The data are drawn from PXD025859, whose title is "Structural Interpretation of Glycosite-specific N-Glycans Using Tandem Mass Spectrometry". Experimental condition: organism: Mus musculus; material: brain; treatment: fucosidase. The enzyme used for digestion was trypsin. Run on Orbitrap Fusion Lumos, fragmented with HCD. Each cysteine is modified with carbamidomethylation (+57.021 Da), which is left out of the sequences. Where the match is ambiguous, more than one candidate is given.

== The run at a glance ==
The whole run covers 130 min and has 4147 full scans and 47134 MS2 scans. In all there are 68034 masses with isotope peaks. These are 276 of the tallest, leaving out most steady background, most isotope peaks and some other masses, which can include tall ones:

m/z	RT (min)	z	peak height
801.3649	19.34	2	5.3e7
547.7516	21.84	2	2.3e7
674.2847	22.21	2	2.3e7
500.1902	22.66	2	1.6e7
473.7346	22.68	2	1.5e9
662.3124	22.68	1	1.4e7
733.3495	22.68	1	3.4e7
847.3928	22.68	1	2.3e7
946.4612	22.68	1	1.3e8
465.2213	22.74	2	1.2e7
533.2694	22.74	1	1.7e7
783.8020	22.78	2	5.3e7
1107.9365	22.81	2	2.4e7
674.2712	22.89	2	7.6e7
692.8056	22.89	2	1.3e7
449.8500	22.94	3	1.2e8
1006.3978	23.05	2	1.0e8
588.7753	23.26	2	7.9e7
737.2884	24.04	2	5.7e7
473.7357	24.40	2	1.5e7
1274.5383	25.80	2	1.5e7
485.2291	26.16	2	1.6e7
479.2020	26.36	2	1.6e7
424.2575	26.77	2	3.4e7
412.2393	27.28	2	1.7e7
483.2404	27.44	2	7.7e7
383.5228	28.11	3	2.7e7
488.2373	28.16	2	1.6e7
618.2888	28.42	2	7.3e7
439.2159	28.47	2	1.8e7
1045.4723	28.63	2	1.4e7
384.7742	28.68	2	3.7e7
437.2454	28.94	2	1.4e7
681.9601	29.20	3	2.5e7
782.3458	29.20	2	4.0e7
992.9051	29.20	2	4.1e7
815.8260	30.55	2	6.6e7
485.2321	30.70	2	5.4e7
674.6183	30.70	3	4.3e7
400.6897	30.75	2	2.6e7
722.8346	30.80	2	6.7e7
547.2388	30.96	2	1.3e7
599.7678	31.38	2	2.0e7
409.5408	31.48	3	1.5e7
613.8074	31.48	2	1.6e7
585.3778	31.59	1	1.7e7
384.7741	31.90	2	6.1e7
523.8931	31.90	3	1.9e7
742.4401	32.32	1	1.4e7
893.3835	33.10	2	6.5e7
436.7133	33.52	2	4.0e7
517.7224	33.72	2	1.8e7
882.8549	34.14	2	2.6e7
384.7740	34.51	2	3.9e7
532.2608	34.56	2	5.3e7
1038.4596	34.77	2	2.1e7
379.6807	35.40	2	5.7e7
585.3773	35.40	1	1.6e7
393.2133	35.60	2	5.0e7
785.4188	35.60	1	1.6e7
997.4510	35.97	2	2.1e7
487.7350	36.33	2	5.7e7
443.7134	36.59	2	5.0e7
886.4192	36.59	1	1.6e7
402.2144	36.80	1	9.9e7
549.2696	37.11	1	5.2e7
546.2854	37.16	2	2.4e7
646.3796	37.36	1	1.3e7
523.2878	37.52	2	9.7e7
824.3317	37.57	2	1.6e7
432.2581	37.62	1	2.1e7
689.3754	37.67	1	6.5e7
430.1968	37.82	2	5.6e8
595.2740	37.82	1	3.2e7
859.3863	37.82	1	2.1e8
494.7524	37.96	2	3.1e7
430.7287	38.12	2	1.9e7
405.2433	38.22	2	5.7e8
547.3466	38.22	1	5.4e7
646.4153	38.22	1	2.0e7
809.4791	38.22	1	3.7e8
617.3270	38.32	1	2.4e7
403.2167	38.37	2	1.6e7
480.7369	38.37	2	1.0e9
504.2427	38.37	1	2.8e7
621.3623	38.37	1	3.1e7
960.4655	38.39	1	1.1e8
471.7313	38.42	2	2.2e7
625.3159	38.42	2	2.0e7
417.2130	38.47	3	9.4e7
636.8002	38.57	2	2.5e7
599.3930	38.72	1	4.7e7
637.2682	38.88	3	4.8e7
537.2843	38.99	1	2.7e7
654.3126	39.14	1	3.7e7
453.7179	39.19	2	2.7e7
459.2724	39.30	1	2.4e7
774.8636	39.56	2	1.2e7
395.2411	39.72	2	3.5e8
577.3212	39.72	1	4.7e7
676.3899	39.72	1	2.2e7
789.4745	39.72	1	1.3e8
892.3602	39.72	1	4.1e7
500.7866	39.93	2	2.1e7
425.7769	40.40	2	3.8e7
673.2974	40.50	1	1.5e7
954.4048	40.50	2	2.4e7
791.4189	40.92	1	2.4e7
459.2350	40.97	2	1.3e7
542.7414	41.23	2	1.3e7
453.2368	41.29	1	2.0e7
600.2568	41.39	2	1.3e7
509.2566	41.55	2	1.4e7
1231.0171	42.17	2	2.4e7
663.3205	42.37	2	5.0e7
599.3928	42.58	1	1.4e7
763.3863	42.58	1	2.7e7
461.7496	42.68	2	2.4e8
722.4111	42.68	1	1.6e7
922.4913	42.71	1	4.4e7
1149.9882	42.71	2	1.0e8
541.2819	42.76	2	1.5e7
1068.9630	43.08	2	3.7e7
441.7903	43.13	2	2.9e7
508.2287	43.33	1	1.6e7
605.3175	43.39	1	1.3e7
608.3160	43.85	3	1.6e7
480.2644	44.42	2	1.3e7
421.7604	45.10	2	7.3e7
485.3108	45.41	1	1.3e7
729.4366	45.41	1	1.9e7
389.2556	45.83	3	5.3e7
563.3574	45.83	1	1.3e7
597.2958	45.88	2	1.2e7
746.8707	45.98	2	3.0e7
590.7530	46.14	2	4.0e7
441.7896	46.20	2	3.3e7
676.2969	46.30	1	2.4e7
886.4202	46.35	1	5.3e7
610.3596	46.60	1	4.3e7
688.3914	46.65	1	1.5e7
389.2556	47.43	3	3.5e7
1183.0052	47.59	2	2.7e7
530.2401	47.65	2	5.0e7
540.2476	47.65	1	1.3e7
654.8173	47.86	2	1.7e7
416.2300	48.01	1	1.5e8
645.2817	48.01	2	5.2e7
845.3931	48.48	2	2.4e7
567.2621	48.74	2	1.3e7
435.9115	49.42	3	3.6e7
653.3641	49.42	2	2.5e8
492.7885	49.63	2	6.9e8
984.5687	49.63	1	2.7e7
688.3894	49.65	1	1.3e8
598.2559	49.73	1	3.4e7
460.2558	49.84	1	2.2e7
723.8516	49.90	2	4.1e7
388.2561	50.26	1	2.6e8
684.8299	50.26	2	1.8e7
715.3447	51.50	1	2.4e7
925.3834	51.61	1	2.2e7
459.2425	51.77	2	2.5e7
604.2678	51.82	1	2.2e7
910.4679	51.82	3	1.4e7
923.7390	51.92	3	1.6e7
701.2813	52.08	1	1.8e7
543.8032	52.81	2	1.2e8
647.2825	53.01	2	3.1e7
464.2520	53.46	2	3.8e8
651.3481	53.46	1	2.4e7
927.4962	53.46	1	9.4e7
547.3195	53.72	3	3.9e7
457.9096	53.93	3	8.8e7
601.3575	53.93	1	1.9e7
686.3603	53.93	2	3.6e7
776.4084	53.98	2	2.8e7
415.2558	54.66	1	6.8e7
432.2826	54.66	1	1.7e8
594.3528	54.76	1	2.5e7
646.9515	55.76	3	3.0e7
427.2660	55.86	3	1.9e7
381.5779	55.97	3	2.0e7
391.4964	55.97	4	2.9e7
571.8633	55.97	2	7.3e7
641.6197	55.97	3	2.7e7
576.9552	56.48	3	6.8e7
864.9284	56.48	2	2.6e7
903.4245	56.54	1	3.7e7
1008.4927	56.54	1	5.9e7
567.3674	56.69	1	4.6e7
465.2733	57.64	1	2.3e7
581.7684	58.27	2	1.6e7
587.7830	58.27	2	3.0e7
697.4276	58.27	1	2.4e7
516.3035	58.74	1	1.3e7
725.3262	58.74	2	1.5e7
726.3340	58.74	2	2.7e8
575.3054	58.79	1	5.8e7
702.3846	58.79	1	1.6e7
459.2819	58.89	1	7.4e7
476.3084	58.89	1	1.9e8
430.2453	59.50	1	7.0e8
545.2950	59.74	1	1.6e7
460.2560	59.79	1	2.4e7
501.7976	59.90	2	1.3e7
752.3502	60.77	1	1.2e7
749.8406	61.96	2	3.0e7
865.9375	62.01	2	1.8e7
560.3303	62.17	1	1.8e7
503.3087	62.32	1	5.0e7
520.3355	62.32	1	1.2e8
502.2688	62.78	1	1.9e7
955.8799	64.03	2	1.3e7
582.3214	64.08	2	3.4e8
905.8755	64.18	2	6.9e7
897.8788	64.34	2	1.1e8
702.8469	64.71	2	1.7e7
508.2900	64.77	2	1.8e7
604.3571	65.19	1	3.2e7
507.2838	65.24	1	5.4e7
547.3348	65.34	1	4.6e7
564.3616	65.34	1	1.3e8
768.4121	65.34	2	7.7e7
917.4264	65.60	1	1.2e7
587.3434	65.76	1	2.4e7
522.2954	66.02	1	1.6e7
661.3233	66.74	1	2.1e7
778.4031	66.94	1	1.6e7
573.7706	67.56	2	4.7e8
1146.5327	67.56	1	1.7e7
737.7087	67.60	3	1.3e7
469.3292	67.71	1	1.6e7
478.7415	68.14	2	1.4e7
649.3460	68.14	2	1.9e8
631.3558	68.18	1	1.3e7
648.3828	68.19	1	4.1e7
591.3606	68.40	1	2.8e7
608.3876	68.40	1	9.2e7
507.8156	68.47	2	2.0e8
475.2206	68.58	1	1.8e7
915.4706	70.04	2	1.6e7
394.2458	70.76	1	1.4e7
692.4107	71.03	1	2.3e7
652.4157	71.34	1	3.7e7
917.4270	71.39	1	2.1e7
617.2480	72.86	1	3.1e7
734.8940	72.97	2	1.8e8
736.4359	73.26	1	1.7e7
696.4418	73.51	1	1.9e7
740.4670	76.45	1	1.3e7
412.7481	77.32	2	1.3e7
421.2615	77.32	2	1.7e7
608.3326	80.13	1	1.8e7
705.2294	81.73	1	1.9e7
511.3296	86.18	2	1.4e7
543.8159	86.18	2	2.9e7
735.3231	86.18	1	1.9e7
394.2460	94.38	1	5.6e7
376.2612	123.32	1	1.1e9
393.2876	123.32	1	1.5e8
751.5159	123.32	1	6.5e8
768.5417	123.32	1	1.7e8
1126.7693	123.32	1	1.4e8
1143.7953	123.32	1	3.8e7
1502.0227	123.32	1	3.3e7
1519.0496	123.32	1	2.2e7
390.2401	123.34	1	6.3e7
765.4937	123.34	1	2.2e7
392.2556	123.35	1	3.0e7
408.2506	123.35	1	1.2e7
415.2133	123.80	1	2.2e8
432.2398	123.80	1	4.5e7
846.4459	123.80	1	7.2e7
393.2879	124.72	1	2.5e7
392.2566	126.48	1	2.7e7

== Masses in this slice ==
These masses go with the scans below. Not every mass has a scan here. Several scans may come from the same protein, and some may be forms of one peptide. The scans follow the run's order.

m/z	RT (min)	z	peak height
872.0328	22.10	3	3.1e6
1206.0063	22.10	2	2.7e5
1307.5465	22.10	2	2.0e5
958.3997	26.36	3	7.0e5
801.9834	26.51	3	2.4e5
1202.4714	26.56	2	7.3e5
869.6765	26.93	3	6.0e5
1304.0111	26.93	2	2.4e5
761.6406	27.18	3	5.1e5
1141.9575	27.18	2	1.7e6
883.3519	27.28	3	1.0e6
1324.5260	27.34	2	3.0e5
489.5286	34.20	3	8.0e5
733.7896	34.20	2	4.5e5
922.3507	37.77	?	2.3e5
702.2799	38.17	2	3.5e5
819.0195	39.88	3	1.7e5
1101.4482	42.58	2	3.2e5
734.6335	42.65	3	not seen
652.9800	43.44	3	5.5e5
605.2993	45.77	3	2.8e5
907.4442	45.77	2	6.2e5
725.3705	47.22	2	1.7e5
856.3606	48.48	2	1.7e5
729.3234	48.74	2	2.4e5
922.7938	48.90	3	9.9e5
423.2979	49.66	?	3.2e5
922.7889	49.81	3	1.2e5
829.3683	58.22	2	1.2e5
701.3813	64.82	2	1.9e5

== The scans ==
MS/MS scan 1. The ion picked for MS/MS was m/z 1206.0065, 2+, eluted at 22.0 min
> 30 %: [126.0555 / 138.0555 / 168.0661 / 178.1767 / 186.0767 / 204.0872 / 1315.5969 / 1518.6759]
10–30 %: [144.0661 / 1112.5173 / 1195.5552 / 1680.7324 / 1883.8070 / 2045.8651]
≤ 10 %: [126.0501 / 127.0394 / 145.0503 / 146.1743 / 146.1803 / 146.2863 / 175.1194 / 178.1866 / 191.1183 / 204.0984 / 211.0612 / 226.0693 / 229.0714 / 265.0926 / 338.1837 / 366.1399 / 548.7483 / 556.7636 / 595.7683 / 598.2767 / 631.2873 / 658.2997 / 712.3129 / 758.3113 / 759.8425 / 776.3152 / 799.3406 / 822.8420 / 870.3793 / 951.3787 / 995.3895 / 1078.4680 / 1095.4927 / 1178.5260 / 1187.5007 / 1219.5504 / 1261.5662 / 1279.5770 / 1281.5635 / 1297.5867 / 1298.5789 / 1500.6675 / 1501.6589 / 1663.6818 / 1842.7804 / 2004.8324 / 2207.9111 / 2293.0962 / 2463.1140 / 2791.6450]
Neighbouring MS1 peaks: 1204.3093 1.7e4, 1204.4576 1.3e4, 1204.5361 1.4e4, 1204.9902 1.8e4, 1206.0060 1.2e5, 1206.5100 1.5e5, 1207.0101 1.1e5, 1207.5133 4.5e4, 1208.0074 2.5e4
Ranking: {"KN(HexNAc4Hex3)ASNMEYR": 0.90}
Protein: Neuroplastin (Nptn, P97300)
Fragment assignments:
HexNAc fragment oxonium 138.0555
HexNAc fragment oxonium 144.0661
HexNAc-2H2O oxonium 168.0661
y(1) 175.1194
HexNAc-H2O oxonium 186.0767
HexNAc oxonium 204.0872
y(2) 338.1837
HexHexNAc oxonium 366.1399
Y0++ 556.7636
Y1++ 658.2997
y(5) 712.3129
b(7)-NH3 758.3113
Y2++ 759.8425
y(6) 799.3406
y(7) 870.3793
Y0 1112.5173
Y1 1315.5969
Y2 1518.6759
Y3 1680.7324
Y4 1842.7804
Y5 2004.8324

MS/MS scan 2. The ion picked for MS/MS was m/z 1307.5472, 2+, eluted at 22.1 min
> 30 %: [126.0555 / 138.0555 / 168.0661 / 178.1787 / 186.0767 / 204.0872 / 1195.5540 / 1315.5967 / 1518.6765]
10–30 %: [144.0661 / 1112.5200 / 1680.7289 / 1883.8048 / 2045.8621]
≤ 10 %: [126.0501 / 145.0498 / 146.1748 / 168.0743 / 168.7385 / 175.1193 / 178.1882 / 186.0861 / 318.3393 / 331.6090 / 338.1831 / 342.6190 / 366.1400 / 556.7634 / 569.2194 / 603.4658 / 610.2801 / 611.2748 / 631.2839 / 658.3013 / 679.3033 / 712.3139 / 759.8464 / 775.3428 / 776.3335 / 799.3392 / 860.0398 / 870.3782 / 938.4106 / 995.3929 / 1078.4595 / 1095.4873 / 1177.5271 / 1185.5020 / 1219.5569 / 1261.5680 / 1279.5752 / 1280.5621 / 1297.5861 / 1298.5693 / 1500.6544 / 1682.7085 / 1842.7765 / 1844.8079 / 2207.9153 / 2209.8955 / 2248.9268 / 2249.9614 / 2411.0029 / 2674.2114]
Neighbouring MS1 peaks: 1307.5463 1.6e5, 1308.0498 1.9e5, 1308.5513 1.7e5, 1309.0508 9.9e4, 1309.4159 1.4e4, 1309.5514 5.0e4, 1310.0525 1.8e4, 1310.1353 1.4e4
Ranking: {"KN(HexNAc5Hex3)ASNMEYR": 0.90}
Protein: Neuroplastin (Nptn, P97300)
Fragment assignments:
HexNAc fragment oxonium 138.0555
HexNAc fragment oxonium 144.0661
HexNAc-2H2O oxonium 168.0661
y(1) 175.1193
HexNAc-H2O oxonium 186.0767
NA internal 186.0861
HexNAc oxonium 204.0872
y(2) 338.1831
HexHexNAc oxonium 366.1400
Y0++ 556.7634
Y1++ 658.3013
y(5) 712.3139
Y2++ 759.8464
b(7) 775.3428
y(6) 799.3392
y(7) 870.3782
b(8) 938.4106
Y0 1112.5200
Y1 1315.5967
Y2 1518.6765
Y3 1680.7289
Y4 1842.7765

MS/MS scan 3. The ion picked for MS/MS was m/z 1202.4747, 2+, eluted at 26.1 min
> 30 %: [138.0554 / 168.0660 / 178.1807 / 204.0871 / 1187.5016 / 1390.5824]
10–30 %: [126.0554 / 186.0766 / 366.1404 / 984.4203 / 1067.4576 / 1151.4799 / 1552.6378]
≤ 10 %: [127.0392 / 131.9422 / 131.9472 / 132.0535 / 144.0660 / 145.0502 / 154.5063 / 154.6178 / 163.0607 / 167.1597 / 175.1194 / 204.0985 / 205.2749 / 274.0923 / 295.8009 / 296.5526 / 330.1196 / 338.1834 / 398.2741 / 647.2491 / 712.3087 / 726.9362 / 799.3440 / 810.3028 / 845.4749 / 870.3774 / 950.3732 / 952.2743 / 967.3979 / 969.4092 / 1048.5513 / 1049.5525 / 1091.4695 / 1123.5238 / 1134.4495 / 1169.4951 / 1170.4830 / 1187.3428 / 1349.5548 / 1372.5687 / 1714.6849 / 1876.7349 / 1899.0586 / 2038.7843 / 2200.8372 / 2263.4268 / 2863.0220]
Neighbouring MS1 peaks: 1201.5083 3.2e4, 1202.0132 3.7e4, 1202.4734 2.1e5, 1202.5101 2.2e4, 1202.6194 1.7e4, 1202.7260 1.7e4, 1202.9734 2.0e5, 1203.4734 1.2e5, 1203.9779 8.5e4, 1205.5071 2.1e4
Ranking: {"NASNMEYR plus an N-glycan near 1420 Da; its composition is open": 0.90}
Protein: Neuroplastin (Nptn, P97300)
Fragment assignments:
HexNAc fragment oxonium 138.0554
HexNAc fragment oxonium 144.0660
HexNAc-2H2O oxonium 168.0660
y(1) 175.1194
HexNAc-H2O oxonium 186.0766
HexNAc oxonium 204.0871
y(2) 338.1834
HexHexNAc oxonium 366.1404
b(6) 647.2491
y(5) 712.3087
y(6) 799.3440
b(7) 810.3028
y(7) 870.3774
Y0 984.4203
Y1 1187.5016
Y2 1390.5824
Y3 1552.6378
Y4 1714.6849
Y5 1876.7349

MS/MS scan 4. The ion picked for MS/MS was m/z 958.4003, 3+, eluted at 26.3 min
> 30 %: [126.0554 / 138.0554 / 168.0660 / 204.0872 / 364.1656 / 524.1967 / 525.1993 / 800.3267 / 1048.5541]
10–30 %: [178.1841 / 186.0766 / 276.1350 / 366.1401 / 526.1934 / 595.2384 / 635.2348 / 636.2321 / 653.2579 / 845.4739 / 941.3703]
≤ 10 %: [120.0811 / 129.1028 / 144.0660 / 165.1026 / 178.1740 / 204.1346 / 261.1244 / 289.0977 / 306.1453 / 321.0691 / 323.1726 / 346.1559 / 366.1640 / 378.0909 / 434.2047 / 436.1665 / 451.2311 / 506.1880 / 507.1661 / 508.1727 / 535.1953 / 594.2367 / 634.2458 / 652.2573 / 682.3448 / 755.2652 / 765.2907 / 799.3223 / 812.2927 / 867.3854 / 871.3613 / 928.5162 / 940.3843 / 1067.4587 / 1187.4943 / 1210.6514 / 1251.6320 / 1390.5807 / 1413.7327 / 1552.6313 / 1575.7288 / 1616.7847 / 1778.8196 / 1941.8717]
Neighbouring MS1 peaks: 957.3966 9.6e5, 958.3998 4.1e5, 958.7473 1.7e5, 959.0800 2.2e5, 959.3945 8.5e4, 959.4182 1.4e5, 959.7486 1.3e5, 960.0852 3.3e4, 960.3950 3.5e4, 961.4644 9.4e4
Ranking: no confident match

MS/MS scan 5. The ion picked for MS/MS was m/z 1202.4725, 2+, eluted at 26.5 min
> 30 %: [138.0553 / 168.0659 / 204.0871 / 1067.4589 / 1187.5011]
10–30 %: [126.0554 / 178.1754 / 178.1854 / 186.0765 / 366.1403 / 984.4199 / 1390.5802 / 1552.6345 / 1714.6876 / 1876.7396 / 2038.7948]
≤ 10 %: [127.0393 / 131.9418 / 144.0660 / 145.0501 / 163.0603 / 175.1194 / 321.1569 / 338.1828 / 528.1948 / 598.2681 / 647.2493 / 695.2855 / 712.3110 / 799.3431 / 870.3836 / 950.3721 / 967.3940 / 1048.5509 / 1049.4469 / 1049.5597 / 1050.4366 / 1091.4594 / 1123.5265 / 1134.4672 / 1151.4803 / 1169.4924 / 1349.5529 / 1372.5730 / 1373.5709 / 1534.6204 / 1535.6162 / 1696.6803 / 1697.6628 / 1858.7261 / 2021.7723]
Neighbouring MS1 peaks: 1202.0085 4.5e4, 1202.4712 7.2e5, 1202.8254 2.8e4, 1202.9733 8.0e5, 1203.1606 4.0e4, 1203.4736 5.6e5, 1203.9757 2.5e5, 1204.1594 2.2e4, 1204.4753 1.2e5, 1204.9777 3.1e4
Ranking: {"N(HexNAc3Hex5)ASNMEYR": 0.90}
Protein: Neuroplastin (Nptn, P97300)
Fragment assignments:
HexNAc fragment oxonium 138.0553
HexNAc fragment oxonium 144.0660
HexNAc-2H2O oxonium 168.0659
y(1) 175.1194
HexNAc-H2O oxonium 186.0765
HexNAc oxonium 204.0871
y(2)-NH3 321.1569
y(2) 338.1828
HexHexNAc oxonium 366.1403
Hex2HexNAc oxonium 528.1948
y(4) 598.2681
b(6) 647.2493
y(5)-NH3 695.2855
y(5) 712.3110
y(6) 799.3431
y(7) 870.3836
Y0 984.4199
Y1 1187.5011
Y2 1390.5802
Y3 1552.6345
Y4 1714.6876
Y5 1876.7396

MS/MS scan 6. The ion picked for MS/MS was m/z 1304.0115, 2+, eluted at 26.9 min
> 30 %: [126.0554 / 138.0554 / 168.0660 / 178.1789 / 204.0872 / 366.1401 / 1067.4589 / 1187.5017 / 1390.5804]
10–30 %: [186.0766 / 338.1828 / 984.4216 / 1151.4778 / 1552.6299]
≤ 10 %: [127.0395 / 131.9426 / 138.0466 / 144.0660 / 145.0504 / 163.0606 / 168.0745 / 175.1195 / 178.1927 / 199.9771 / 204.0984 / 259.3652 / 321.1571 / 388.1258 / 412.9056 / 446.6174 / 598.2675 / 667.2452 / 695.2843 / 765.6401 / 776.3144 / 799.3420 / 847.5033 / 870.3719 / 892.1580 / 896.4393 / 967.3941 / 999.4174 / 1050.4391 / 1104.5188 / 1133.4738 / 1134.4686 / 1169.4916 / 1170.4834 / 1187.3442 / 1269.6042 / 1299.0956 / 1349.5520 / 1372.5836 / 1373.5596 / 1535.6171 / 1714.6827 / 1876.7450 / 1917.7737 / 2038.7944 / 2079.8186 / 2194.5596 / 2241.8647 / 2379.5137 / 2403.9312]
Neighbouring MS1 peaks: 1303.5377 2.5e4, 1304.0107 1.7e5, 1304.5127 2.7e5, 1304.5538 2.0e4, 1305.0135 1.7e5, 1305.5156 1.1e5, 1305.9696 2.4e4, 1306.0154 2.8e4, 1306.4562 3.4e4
Ranking: {"N(HexNAc4Hex5)ASNMEYR": 0.90}
Protein: Neuroplastin (Nptn, P97300)
Fragment assignments:
HexNAc fragment oxonium 138.0554
HexNAc fragment oxonium 144.0660
HexNAc-2H2O oxonium 168.0660
b(2)-H2O 168.0745
y(1) 175.1195
HexNAc-H2O oxonium 186.0766
HexNAc oxonium 204.0872
y(2)-NH3 321.1571
y(2) 338.1828
HexHexNAc oxonium 366.1401
y(4) 598.2675
y(5)-NH3 695.2843
y(6) 799.3420
y(7) 870.3719
Y0 984.4216
Y1 1187.5017
Y2 1390.5804
Y3 1552.6299
Y4 1714.6827
Y5 1876.7450

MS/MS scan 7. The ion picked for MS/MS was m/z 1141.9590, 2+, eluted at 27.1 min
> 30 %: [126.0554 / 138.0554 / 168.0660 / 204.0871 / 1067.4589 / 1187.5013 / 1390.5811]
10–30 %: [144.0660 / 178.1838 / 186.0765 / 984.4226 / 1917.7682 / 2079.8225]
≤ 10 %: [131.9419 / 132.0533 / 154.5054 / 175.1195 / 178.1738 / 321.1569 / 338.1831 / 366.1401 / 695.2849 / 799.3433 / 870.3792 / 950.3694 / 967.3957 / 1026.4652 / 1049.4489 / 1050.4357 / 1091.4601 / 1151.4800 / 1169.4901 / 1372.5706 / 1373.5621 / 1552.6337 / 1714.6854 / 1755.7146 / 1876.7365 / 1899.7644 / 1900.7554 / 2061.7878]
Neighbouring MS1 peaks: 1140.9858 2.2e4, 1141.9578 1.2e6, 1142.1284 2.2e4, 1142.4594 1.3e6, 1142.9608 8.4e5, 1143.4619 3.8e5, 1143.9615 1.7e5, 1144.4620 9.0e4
Ranking: {"N(HexNAc4Hex3)ASNMEYR": 0.90}
Protein: Neuroplastin (Nptn, P97300)
Fragment assignments:
HexNAc fragment oxonium 138.0554
HexNAc fragment oxonium 144.0660
HexNAc-2H2O oxonium 168.0660
y(1) 175.1195
HexNAc-H2O oxonium 186.0765
HexNAc oxonium 204.0871
y(2)-NH3 321.1569
y(2) 338.1831
HexHexNAc oxonium 366.1401
y(5)-NH3 695.2849
y(6) 799.3433
y(7) 870.3792
Y0 984.4226
Y1 1187.5013
Y2 1390.5811
Y3 1552.6337
Y4 1714.6854
Y5 1876.7365

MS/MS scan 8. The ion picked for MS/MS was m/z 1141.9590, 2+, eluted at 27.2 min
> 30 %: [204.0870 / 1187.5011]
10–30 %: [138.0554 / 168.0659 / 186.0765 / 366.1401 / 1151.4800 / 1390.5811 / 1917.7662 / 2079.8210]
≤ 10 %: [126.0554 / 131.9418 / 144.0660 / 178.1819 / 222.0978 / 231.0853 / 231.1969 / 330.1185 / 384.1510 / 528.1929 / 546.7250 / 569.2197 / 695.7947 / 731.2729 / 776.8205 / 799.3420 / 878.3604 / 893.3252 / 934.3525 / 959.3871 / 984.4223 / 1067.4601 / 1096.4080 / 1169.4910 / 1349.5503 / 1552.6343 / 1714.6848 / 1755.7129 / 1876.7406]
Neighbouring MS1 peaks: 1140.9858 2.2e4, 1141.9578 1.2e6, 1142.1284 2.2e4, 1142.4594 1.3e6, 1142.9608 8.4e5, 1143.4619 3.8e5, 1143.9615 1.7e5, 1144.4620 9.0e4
Ranking: not identified

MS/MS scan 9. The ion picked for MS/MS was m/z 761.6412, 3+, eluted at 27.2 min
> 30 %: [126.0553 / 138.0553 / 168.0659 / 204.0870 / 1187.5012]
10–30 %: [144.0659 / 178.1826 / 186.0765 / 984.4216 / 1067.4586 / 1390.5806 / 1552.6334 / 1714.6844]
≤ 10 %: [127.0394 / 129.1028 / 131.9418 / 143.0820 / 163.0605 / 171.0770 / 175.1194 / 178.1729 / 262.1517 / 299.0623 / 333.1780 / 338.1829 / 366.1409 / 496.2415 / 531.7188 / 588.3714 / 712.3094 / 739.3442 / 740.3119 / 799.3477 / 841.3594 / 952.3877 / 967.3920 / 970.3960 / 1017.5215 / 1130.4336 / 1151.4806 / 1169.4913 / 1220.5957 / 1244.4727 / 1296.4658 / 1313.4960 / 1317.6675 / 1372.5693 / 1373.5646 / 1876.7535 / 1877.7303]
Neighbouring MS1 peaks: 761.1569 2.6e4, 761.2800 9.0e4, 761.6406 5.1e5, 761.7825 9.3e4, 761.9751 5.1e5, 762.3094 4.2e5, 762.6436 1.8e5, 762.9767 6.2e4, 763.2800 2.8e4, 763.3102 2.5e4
Ranking: {"N(HexNAc4Hex3)ASNMEYR": 0.90}
Protein: Neuroplastin (Nptn, P97300)
Fragment assignments:
HexNAc fragment oxonium 138.0553
HexNAc fragment oxonium 144.0659
HexNAc-2H2O oxonium 168.0659
y(1) 175.1194
HexNAc-H2O oxonium 186.0765
HexNAc oxonium 204.0870
y(2) 338.1829
HexHexNAc oxonium 366.1409
y(5) 712.3094
y(6) 799.3477
Y0 984.4216
Y1 1187.5012
Y2 1390.5806
Y3 1552.6334
Y4 1714.6844
Y5 1876.7535

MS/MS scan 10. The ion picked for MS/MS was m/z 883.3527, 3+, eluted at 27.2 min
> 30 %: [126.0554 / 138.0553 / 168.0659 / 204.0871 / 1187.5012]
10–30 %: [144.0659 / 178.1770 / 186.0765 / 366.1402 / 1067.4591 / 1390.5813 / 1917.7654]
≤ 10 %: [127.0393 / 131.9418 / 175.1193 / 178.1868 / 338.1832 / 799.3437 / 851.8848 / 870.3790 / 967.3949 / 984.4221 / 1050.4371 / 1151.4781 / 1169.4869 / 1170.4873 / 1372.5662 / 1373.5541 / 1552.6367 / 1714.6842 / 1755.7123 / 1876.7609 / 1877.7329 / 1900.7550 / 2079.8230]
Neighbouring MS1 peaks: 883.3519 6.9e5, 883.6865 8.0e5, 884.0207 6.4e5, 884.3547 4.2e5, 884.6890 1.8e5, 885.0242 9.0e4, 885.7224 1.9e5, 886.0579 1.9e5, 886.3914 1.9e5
Ranking: {"N(HexNAc5Hex4)ASNMEYR": 0.90}
Protein: Neuroplastin (Nptn, P97300)
Fragment assignments:
HexNAc fragment oxonium 138.0553
HexNAc fragment oxonium 144.0659
HexNAc-2H2O oxonium 168.0659
y(1) 175.1193
HexNAc-H2O oxonium 186.0765
HexNAc oxonium 204.0871
y(2) 338.1832
HexHexNAc oxonium 366.1402
y(6) 799.3437
y(7) 870.3790
Y0 984.4221
Y1 1187.5012
Y2 1390.5813
Y3 1552.6367
Y4 1714.6842
Y5 1876.7609

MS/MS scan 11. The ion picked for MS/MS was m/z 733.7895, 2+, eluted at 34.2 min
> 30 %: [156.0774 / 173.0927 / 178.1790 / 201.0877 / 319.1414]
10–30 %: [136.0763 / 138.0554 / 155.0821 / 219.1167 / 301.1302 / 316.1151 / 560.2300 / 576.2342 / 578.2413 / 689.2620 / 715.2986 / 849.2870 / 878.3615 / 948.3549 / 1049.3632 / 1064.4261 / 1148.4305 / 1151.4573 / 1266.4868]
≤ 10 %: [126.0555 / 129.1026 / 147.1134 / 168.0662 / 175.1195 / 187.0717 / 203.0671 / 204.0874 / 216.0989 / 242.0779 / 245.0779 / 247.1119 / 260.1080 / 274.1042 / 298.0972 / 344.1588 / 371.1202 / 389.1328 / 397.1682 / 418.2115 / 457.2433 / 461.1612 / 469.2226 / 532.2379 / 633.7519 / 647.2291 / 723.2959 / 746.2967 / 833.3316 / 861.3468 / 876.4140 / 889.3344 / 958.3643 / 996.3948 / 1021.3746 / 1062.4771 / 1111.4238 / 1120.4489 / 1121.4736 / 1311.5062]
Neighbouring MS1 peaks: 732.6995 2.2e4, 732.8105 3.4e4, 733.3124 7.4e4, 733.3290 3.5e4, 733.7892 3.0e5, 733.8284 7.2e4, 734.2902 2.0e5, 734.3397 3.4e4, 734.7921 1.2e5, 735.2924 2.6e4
Ranking: {"AEDSGEYHCVYH": 0.99}
Protein: Neuroplastin (Nptn, P97300)
Fragment assignments:
imm Y 136.0763
y(1) 156.0774
a(2) 173.0927
GE internal 187.0717
b(2) 201.0877
DS internal 203.0671
ED internal 245.0779
CV internal 260.1080
SGE internal 274.1042
HC internal 298.0972
y(2)-H2O 301.1302
b(3) 316.1151
y(2) 319.1414
EDSG internal 389.1328
HCV internal 397.1682
y(3) 418.2115
YHC internal 461.1612
y(4)-H2O 560.2300
y(9)++ 576.2342
y(4) 578.2413
y(10)++ 633.7519
y(11)-H2O++ 689.2620
y(5) 715.2986
y(6) 878.3615
b(8) 889.3344
a(9) 1021.3746
b(9) 1049.3632
y(8) 1064.4261
b(10) 1148.4305
y(9) 1151.4573
y(10) 1266.4868
b(11) 1311.5062

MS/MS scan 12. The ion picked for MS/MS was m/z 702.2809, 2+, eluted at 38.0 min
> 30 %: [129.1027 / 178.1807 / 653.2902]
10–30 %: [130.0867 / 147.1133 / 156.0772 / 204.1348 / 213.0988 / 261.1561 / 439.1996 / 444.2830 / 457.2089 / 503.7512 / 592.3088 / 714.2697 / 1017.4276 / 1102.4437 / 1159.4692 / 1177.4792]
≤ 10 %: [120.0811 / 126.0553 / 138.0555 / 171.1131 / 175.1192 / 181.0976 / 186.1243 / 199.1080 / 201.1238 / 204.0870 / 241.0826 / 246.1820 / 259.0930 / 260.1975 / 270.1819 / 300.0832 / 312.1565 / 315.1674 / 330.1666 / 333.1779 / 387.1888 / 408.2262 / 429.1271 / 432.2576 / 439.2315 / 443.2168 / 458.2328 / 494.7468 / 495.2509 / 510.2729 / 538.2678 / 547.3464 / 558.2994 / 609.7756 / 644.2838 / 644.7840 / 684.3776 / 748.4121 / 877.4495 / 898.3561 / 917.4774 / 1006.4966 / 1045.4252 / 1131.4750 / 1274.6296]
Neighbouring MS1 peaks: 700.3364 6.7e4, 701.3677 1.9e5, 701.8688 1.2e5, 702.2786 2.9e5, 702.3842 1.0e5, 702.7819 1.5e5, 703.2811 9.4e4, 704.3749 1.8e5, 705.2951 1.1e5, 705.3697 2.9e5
Ranking: {"DS(ph)DEERPSFGGK": 0.99}
Protein: Tuftelin-interacting protein 11 (Tfip11, Q9ERA6)
Fragment assignments:
imm F 120.0811
y(1)-H2O 129.1027
y(1)-NH3 130.0867
y(1) 147.1133
y(2)-H2O 186.1243
y(2) 204.1348
EE-H2O internal 241.0826
EE internal 259.0930
y(3) 261.1561
b(3)-H3PO4 300.0832
y(4) 408.2262
b(4)-H3PO4 429.1271
y(8)++ 439.2315
y(9)-H2O++ 494.7468
y(5) 495.2509
y(9)++ 503.7512
y(6) 592.3088
precursor-H3PO4++ 653.2902
b(6)-H3PO4 714.2697
y(7) 748.4121
y(8) 877.4495
b(8)-H3PO4 898.3561
y(9) 1006.4966
b(9)-H3PO4 1045.4252
b(10)-H3PO4 1102.4437
b(11)-H3PO4 1159.4692

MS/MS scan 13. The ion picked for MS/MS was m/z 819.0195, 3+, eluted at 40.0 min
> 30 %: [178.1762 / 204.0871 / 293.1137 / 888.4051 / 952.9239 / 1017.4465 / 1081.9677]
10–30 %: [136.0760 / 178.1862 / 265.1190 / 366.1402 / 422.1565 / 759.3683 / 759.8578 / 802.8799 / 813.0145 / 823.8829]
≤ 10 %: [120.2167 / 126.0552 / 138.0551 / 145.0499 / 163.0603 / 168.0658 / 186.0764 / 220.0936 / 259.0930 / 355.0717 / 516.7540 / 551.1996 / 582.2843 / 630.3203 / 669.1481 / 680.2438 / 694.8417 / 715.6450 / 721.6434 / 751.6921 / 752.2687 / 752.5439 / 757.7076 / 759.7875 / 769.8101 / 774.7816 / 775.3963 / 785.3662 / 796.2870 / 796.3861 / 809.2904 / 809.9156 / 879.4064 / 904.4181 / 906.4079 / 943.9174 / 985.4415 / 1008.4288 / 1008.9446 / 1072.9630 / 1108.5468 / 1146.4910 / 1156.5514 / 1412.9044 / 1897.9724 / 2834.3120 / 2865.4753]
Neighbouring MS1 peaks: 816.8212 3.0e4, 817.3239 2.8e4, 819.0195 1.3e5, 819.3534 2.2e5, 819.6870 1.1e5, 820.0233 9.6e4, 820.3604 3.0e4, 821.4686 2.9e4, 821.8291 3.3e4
Ranking: {"YEEEEEEEEGGISTQQCRPR": 0.99}
Protein: Prickle-like protein 2 (Prickle2, Q80Y24)
Fragment assignments:
imm Y 136.0760
EE internal 259.0930
a(2) 265.1190
b(2) 293.1137
b(3) 422.1565
y(8)++ 516.7540
b(4) 551.1996
y(11)++ 630.3203
b(5) 680.2438
y(12)++ 694.8417
y(18)+++ 721.6434
y(13)++ 759.3683
b(6) 809.2904
precursor-H2O+++ 813.0145
y(14)++ 823.8829
y(15)-H2O++ 879.4064
y(15)++ 888.4051
y(16)-H2O++ 943.9174
y(16)++ 952.9239
y(17)++ 1017.4465
y(18)-H2O++ 1072.9630
y(18)++ 1081.9677
y(19)++ 1146.4910

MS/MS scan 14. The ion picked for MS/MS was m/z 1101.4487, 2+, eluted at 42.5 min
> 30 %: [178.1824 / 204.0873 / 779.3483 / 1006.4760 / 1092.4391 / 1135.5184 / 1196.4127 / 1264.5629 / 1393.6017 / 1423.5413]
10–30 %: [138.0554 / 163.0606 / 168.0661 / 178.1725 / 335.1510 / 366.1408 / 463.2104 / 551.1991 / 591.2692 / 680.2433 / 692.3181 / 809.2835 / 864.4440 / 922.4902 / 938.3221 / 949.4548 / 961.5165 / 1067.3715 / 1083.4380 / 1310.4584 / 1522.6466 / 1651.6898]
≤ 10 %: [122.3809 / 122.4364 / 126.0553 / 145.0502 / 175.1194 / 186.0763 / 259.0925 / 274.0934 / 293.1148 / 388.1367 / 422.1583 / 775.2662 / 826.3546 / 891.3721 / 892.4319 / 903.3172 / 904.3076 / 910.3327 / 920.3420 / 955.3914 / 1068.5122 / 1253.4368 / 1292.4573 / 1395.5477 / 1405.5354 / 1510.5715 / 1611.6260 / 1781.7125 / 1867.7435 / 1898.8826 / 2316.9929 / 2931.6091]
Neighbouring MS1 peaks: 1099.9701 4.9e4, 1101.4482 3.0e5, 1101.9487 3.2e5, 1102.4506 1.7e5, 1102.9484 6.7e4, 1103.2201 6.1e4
Compared with scan 13, the neutral mass is about 253.15 Da lighter. Shared peaks include scan 13's b(2), b(3), b(4), b(5) and b(6). Moved by the same mass, divided by the ion's charge: that scan's y(16)++ to 826.3546 (y(14)++ here), y(18)++ to 955.3914 (y(16)++ here).
Ranking: {"YEEEEEEEEGGISTQQCR": 0.99}
Protein: Prickle-like protein 2 (Prickle2, Q80Y24)
Fragment assignments:
y(1) 175.1194
EE internal 259.0925
b(2) 293.1148
y(2) 335.1510
EEE internal 388.1367
b(3) 422.1583
y(3) 463.2104
b(4) 551.1991
y(4) 591.2692
b(5) 680.2433
y(5) 692.3181
y(6) 779.3483
b(6) 809.2835
y(14)++ 826.3546
y(7) 892.4319
a(7) 910.3327
b(7) 938.3221
y(8) 949.4548
y(16)++ 955.3914
y(9) 1006.4760
b(8) 1067.3715
precursor-H2O++ 1092.4391
y(10) 1135.5184
b(9) 1196.4127
b(10) 1253.4368
y(11) 1264.5629
b(11)-H2O 1292.4573
b(11) 1310.4584
y(12) 1393.6017
a(12) 1395.5477
b(12)-H2O 1405.5354
b(12) 1423.5413
b(13) 1510.5715
y(13) 1522.6466
b(14) 1611.6260
y(14) 1651.6898
b(16) 1867.7435

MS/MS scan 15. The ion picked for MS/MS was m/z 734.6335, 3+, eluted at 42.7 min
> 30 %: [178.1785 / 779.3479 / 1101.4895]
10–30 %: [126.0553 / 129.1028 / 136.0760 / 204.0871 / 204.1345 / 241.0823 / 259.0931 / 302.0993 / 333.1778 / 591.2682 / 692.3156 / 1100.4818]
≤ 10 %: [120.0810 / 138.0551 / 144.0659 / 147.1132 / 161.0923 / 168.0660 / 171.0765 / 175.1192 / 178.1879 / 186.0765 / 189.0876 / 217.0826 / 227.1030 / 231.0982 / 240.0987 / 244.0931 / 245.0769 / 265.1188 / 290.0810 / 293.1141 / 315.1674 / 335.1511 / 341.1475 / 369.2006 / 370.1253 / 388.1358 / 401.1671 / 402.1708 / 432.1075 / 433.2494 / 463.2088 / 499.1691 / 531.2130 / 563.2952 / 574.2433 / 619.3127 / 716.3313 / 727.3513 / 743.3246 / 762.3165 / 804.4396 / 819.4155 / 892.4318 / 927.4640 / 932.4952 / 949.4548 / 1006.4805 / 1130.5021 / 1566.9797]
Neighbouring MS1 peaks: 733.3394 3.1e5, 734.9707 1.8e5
The same neutral mass as scan 14, at another charge and at about the same time. Recurring here: scan 14's y(2), y(3), y(4), y(5), y(6), y(7), y(8) and y(9).
Ranking: {"YEEEEEEEEGGISTQQCR": 0.99}
Protein: Prickle-like protein 2 (Prickle2, Q80Y24)
Fragment assignments:
imm Y 136.0760
y(1) 175.1192
EGG internal 244.0931
a(2) 265.1188
b(2) 293.1141
GGIS internal 315.1674
y(2) 335.1511
EEE-H2O internal 370.1253
EEE internal 388.1358
y(3) 463.2088
y(4)-NH3 574.2433
y(4) 591.2682
y(5) 692.3156
y(6)-NH3 762.3165
y(6) 779.3479
y(7) 892.4318
y(8) 949.4548
y(9) 1006.4805

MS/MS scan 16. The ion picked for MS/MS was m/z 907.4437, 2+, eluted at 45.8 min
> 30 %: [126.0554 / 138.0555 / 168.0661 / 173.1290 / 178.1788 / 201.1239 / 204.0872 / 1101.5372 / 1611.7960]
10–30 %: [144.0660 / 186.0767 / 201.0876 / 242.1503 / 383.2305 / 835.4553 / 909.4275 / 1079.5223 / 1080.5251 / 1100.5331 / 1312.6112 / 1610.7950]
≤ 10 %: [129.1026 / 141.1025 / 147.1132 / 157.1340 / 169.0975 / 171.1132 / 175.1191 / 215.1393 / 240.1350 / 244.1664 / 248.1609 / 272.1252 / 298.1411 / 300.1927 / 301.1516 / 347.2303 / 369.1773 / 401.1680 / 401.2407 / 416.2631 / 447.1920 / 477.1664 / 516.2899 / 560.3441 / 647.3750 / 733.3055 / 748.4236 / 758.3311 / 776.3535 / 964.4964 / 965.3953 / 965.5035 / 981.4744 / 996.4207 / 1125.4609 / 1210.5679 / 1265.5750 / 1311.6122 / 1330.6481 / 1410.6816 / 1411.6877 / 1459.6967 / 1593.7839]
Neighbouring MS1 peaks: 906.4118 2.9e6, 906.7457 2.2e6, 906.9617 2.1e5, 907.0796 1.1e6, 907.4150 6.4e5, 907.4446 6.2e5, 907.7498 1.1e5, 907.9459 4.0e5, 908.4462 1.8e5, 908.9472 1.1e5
Ranking: {"TVVTMDESTSNVVTK + O-linked sugar of composition HexNAc1 (+203.079 Da) (site open)": 0.90}
Protein: Protein piccolo (Pclo, Q9QYX7)
Fragment assignments:
y(1)-H2O 129.1026
HexNAc fragment oxonium 138.0555
HexNAc fragment oxonium 144.0660
y(1) 147.1132
HexNAc-2H2O oxonium 168.0661
a(2) 173.1290
HexNAc-H2O oxonium 186.0767
b(2) 201.1239
HexNAc oxonium 204.0872
y(2) 248.1609
b(3) 300.1927
SNV internal 301.1516
y(3) 347.2303
b(4)-H2O 383.2305
b(4) 401.2407
VTMD internal 447.1920
TMDE internal 477.1664
y(5) 560.3441
y(6) 647.3750
y(7) 748.4236
b(7) 776.3535
y(8) 835.4553
y(9) 964.4964
y(9) isotope 965.5035
y(10) 1079.5223
y(10) isotope 1080.5251
y(11) 1210.5679
y(12) 1311.6122
y(12) isotope 1312.6112
y(13) 1410.6816
y(13) isotope 1411.6877
Y0 1610.7950

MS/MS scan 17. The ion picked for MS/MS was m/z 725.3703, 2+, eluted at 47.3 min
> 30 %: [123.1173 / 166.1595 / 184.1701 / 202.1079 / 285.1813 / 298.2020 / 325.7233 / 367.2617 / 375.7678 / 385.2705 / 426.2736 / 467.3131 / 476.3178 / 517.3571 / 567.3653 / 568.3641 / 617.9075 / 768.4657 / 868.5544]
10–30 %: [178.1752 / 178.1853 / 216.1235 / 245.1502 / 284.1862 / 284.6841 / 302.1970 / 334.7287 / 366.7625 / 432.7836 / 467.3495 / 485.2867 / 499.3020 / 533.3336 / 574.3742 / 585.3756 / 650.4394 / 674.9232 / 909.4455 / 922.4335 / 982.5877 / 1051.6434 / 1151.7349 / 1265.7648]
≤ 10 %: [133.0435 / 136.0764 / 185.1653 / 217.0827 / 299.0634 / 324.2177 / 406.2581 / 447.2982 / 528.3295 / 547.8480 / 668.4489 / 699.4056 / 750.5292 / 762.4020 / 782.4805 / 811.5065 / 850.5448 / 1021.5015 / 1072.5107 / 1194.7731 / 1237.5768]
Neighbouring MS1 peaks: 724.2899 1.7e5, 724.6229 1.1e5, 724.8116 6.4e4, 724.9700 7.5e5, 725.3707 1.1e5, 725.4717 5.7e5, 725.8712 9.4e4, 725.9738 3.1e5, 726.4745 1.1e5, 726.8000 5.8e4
Ranking: {"VLSEVCGQDITTK": 0.65}
Protein: Serine/threonine-protein phosphatase 2A 65 kDa regulatory subunit A alpha isoform (Ppp2r1a, Q76MZ3), if the peptide is right
Fragment assignments:
imm C(cam) 133.0435
a(2) 185.1653
y(7) 762.4020
y(8) 922.4335
y(9) 1021.5015
y(11) 1237.5768

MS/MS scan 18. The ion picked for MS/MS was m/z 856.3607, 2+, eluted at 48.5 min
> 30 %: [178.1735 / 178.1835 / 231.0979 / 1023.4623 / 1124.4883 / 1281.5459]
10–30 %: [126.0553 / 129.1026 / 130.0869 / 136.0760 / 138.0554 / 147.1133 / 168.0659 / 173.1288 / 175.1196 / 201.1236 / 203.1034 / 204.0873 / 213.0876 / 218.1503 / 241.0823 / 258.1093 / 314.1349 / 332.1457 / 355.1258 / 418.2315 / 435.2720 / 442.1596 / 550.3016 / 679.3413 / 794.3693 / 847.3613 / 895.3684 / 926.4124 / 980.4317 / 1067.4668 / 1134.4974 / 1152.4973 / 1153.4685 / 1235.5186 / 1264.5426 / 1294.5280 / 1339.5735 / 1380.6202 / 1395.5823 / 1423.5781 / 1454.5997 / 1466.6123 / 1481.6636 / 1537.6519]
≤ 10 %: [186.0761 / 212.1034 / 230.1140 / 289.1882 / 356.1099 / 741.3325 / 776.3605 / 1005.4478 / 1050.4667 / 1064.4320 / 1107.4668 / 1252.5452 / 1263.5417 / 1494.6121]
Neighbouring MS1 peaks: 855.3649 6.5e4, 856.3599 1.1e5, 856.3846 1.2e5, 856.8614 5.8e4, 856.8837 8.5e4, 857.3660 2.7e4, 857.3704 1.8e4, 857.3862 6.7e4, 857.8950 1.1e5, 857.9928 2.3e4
Ranking: {"QEDSQGSGEDEDFIR": 0.99}
Protein: Protein piccolo (Pclo, Q9QYX7)
Fragment assignments:
y(1) 175.1196
a(2) 230.1140
b(2)-NH3 241.0823
b(2) 258.1093
b(3)-H2O 355.1258
b(3)-NH3 356.1099
y(3) 435.2720
b(4)-H2O 442.1596
y(4) 550.3016
y(5) 679.3413
y(6)-H2O 776.3605
y(6) 794.3693
y(8) 980.4317
y(9) 1067.4668
y(10)-NH3 1107.4668
y(10) 1124.4883
y(11)-NH3 1235.5186
y(11) 1252.5452
y(12) 1339.5735
y(13) 1454.5997

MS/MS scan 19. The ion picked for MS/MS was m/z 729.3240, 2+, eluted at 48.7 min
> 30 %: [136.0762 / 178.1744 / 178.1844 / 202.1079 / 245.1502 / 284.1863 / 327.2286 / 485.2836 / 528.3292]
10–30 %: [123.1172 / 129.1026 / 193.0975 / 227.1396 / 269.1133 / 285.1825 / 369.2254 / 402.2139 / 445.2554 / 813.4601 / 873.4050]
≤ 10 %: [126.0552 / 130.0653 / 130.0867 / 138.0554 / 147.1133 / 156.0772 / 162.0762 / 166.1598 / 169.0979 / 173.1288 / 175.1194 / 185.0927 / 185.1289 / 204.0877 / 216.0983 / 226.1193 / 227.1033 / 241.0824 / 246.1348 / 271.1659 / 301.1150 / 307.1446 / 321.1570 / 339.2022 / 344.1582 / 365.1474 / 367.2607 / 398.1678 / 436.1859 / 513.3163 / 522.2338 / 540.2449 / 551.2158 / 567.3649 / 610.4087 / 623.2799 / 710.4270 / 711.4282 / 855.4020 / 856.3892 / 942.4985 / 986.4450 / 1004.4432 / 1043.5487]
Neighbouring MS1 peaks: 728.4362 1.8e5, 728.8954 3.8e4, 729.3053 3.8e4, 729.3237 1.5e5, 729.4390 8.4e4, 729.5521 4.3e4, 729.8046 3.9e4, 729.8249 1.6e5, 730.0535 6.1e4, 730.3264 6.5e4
Ranking: {"GVGSNAATSQMAGGYS": 0.60}
Protein: Plasmolipin (Pllp, Q9DCU2), if the peptide is right
Fragment assignments:
a(2) 129.1026
imm Y 136.0762
y(2) 269.1133
y(4)-H2O 365.1474
b(5)-NH3 398.1678
y(5)-H2O 436.1859
b(7)-NH3 540.2449
b(10)-H2O 855.4020
b(10)-NH3 856.3892
b(10) 873.4050
b(11)-H2O 986.4450
b(11) 1004.4432

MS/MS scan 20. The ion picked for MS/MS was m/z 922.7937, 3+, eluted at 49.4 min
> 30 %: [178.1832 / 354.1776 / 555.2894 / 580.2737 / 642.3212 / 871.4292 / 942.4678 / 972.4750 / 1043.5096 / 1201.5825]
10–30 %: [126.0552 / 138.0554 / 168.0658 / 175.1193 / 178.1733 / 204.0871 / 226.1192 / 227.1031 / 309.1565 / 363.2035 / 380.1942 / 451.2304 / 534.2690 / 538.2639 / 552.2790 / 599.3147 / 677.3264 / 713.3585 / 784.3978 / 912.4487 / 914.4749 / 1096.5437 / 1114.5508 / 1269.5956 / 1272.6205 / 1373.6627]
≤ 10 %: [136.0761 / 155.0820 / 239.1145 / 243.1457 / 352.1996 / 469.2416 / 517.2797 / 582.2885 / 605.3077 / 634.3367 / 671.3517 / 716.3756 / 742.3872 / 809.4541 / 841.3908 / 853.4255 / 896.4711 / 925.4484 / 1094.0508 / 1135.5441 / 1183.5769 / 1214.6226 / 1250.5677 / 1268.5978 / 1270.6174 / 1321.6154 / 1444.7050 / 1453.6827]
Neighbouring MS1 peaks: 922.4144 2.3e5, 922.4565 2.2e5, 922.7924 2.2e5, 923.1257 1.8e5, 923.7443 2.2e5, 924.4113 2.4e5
Ranking: {"PEPQQPPPAPGPGAATASAATSAASPGPER isolated at M+1": 0.90}
Fragment assignments:
PG internal 155.0820
y(1) 175.1193
PQ internal 226.1192
b(2) 227.1031
PGPG internal 309.1565
PQQ internal 354.1776
PPPA internal 363.2035
PGPGA internal 380.1942
PQQP internal 451.2304
PGAATA internal 469.2416
PPPAPG internal 517.2797
y(5)-NH3 538.2639
a(5) 552.2790
y(5) 555.2894
b(5) 580.2737
y(6) 642.3212
b(6) 677.3264
y(7) 713.3585
y(8) 784.3978
b(8)-H2O 853.4255
b(8) 871.4292
y(21)++ 912.4487
a(9) 914.4749
b(9)-NH3 925.4484
b(9) 942.4678
y(10) 972.4750
y(11) 1043.5096
b(11) 1096.5437
y(12) 1114.5508
y(13)-H2O 1183.5769
y(13) 1201.5825
y(14) 1272.6205
y(15) 1373.6627
y(16) 1444.7050

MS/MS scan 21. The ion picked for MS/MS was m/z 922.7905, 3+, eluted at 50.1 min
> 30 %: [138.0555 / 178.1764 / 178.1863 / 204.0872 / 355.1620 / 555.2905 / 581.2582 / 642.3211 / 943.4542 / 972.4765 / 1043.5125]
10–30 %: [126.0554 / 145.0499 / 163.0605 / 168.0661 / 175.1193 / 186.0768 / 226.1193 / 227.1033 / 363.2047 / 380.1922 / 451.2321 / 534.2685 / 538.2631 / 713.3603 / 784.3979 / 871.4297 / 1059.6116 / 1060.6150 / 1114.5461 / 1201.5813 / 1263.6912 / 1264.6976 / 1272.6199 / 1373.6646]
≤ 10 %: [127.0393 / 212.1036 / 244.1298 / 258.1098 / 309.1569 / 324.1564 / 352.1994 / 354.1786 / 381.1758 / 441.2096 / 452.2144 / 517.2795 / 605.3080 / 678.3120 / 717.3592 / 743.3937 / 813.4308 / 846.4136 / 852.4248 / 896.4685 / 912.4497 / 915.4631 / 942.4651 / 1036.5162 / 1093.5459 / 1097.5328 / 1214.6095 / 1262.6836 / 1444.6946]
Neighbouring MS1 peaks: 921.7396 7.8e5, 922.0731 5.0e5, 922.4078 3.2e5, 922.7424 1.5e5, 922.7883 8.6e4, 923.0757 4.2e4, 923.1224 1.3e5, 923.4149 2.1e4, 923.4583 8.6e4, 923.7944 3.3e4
Ranking: {"PEPQQPPPAPGPGAATASAATSAASPGPER isolated at M+1": 0.90}
Fragment assignments:
y(1) 175.1193
GPG internal 212.1036
APG internal 226.1193
b(2) 227.1033
AAT internal 244.1298
PGPG internal 309.1569
b(3) 324.1564
PQQ internal 354.1786
EPQ internal 355.1620
PPPA internal 363.2047
PGPGA internal 380.1922
PGPE internal 381.1758
y(4)-NH3 441.2096
PQQP internal 451.2321
b(4) 452.2144
PPPAPG internal 517.2795
y(5)-NH3 538.2631
y(5) 555.2905
y(6) 642.3211
y(7) 713.3603
y(8) 784.3979
b(8) 871.4297
y(21)++ 912.4497
b(9) 942.4651
y(10) 972.4765
y(24)-NH3++ 1036.5162
y(11) 1043.5125
y(25)++ 1093.5459
y(12)-NH3 1097.5328
y(12) 1114.5461
y(13) 1201.5813
y(14) 1272.6199
y(15) 1373.6646
y(16) 1444.6946

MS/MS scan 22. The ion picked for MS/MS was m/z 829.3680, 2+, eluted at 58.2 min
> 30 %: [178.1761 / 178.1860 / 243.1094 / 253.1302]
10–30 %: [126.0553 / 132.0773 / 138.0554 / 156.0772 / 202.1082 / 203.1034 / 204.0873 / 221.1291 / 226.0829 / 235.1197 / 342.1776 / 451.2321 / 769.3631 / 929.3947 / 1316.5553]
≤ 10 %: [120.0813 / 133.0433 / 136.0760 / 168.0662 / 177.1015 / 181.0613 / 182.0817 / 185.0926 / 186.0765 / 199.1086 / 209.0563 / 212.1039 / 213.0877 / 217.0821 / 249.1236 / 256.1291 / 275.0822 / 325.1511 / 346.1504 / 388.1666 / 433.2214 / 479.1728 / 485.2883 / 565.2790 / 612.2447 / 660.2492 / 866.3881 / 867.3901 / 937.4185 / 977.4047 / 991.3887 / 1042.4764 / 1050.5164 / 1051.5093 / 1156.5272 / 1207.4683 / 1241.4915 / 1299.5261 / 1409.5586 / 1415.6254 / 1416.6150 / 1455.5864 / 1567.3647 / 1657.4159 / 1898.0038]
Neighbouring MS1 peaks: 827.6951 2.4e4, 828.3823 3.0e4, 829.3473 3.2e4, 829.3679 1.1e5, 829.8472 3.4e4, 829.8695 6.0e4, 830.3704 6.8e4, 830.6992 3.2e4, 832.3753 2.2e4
Ranking: {"NQVCNLCGFNPTPH": 0.99}
Protein: Protein piccolo (Pclo, Q9QYX7)
Fragment assignments:
imm F 120.0813
imm C(cam) 133.0433
y(1) 156.0772
b(2)-NH3 226.0829
y(2)-H2O 235.1197
b(2) 243.1094
y(2) 253.1302
b(3)-NH3 325.1511
b(3) 342.1776
QVC internal 388.1666
y(4)-H2O 433.2214
y(4) 451.2321
CGFN internal 479.1728
y(5) 565.2790
y(7) 769.3631
y(8) 929.3947
y(9) 1042.4764
y(10) 1156.5272
y(11)-NH3 1299.5261
y(11) 1316.5553
y(12) 1415.6254

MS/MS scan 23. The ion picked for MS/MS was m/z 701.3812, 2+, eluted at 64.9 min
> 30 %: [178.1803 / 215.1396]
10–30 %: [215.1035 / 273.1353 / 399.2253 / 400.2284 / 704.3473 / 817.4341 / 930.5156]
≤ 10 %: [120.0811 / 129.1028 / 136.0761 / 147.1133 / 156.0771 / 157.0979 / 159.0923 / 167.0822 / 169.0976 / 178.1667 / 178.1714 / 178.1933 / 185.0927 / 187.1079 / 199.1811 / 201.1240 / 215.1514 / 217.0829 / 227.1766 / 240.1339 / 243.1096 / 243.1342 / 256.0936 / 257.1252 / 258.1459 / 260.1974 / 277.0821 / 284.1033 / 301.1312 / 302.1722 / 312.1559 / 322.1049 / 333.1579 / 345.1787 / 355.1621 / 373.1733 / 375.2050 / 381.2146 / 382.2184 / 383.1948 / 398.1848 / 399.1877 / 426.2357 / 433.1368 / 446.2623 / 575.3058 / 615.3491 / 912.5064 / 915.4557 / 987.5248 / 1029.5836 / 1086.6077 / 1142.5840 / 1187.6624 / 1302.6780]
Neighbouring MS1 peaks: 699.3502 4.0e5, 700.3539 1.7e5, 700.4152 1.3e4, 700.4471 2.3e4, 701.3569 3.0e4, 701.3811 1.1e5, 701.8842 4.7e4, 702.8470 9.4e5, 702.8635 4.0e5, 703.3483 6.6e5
Ranking: {"VDTGVILEEGELK": 0.99}
Protein: Cleavage and polyadenylation specificity factor subunit 2 (Cpsf2, O35218)
Fragment assignments:
y(1)-H2O 129.1028
y(1) 147.1133
a(2) 187.1079
b(2) 215.1035
TGV-H2O internal 240.1339
TGV internal 258.1459
y(2) 260.1974
a(4) 345.1787
b(4)-H2O 355.1621
b(4) 373.1733
y(4) 446.2623
y(5) 575.3058
y(6) 704.3473
y(7) 817.4341
y(8)-H2O 912.5064
y(8) 930.5156
y(9) 1029.5836
y(10) 1086.6077
y(11) 1187.6624
y(12) 1302.6780

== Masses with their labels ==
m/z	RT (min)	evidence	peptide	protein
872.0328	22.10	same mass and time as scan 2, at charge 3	KN(HexNAc5Hex3)ASNMEYR	Nptn
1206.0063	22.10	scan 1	KN(HexNAc4Hex3)ASNMEYR	Nptn
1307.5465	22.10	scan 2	KN(HexNAc5Hex3)ASNMEYR	Nptn
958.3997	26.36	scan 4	unlabelled	-
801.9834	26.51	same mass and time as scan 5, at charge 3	N(HexNAc3Hex5)ASNMEYR	Nptn
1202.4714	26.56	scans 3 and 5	NASNMEYR carrying about 1420 Da of N-glycan of unsettled composition	Nptn
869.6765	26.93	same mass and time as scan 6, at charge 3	N(HexNAc4Hex5)ASNMEYR	Nptn
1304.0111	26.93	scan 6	N(HexNAc4Hex5)ASNMEYR	Nptn
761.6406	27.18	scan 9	N(HexNAc4Hex3)ASNMEYR	Nptn
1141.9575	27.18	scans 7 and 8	N(HexNAc4Hex3)ASNMEYR	Nptn
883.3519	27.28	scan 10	N(HexNAc5Hex4)ASNMEYR	Nptn
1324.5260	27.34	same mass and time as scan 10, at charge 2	N(HexNAc5Hex4)ASNMEYR	Nptn
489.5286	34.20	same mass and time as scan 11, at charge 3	AEDSGEYHCVYH	Nptn
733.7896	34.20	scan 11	AEDSGEYHCVYH	Nptn
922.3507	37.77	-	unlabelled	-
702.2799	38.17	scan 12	DS(ph)DEERPSFGGK	Tfip11
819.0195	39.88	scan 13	YEEEEEEEEGGISTQQCRPR	Prickle2
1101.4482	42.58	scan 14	YEEEEEEEEGGISTQQCR	Prickle2
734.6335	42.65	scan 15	YEEEEEEEEGGISTQQCR	Prickle2
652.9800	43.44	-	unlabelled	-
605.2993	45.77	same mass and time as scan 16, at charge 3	TVVTMDESTSNVVTK with O-linked sugar of composition HexNAc1 (+203.079 Da) (unlocalised)	Pclo
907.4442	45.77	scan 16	TVVTMDESTSNVVTK, carrying O-linked sugar of composition HexNAc1 (+203.079 Da) at an undetermined site	Pclo
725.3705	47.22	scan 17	VLSEVCGQDITTK (uncertain)	Ppp2r1a, if the peptide is right
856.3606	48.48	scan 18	QEDSQGSGEDEDFIR	Pclo
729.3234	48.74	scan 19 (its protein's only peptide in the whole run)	GVGSNAATSQMAGGYS (uncertain)	Pllp, if the peptide is right (rests on one peptide)
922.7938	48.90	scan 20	PEPQQPPPAPGPGAATASAATSAASPGPER isolated at M+1	-
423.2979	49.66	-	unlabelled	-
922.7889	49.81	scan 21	PEPQQPPPAPGPGAATASAATSAASPGPER isolated at M+1	-
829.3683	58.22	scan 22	NQVCNLCGFNPTPH	Pclo
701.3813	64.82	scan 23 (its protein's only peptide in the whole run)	VDTGVILEEGELK	Cpsf2 (rests on one peptide)

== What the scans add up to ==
- Scans 1, 2, 3, 5, 6, 7, 9, 10 and 11: 3 peptides of Neuroplastin (Nptn, P97300). These scans cover residues 195-203 and 209-220 of its 397 residues.
- Scans 13, 14 and 15: 2 peptides of Prickle-like protein 2 (Prickle2, Q80Y24). These scans cover residues 503-522 of its 845 residues.
- Scans 16, 18 and 22: 3 peptides of Protein piccolo (Pclo, Q9QYX7). These scans cover residues 1022-1035, 1478-1492 and 2836-2850 of its 5068 residues.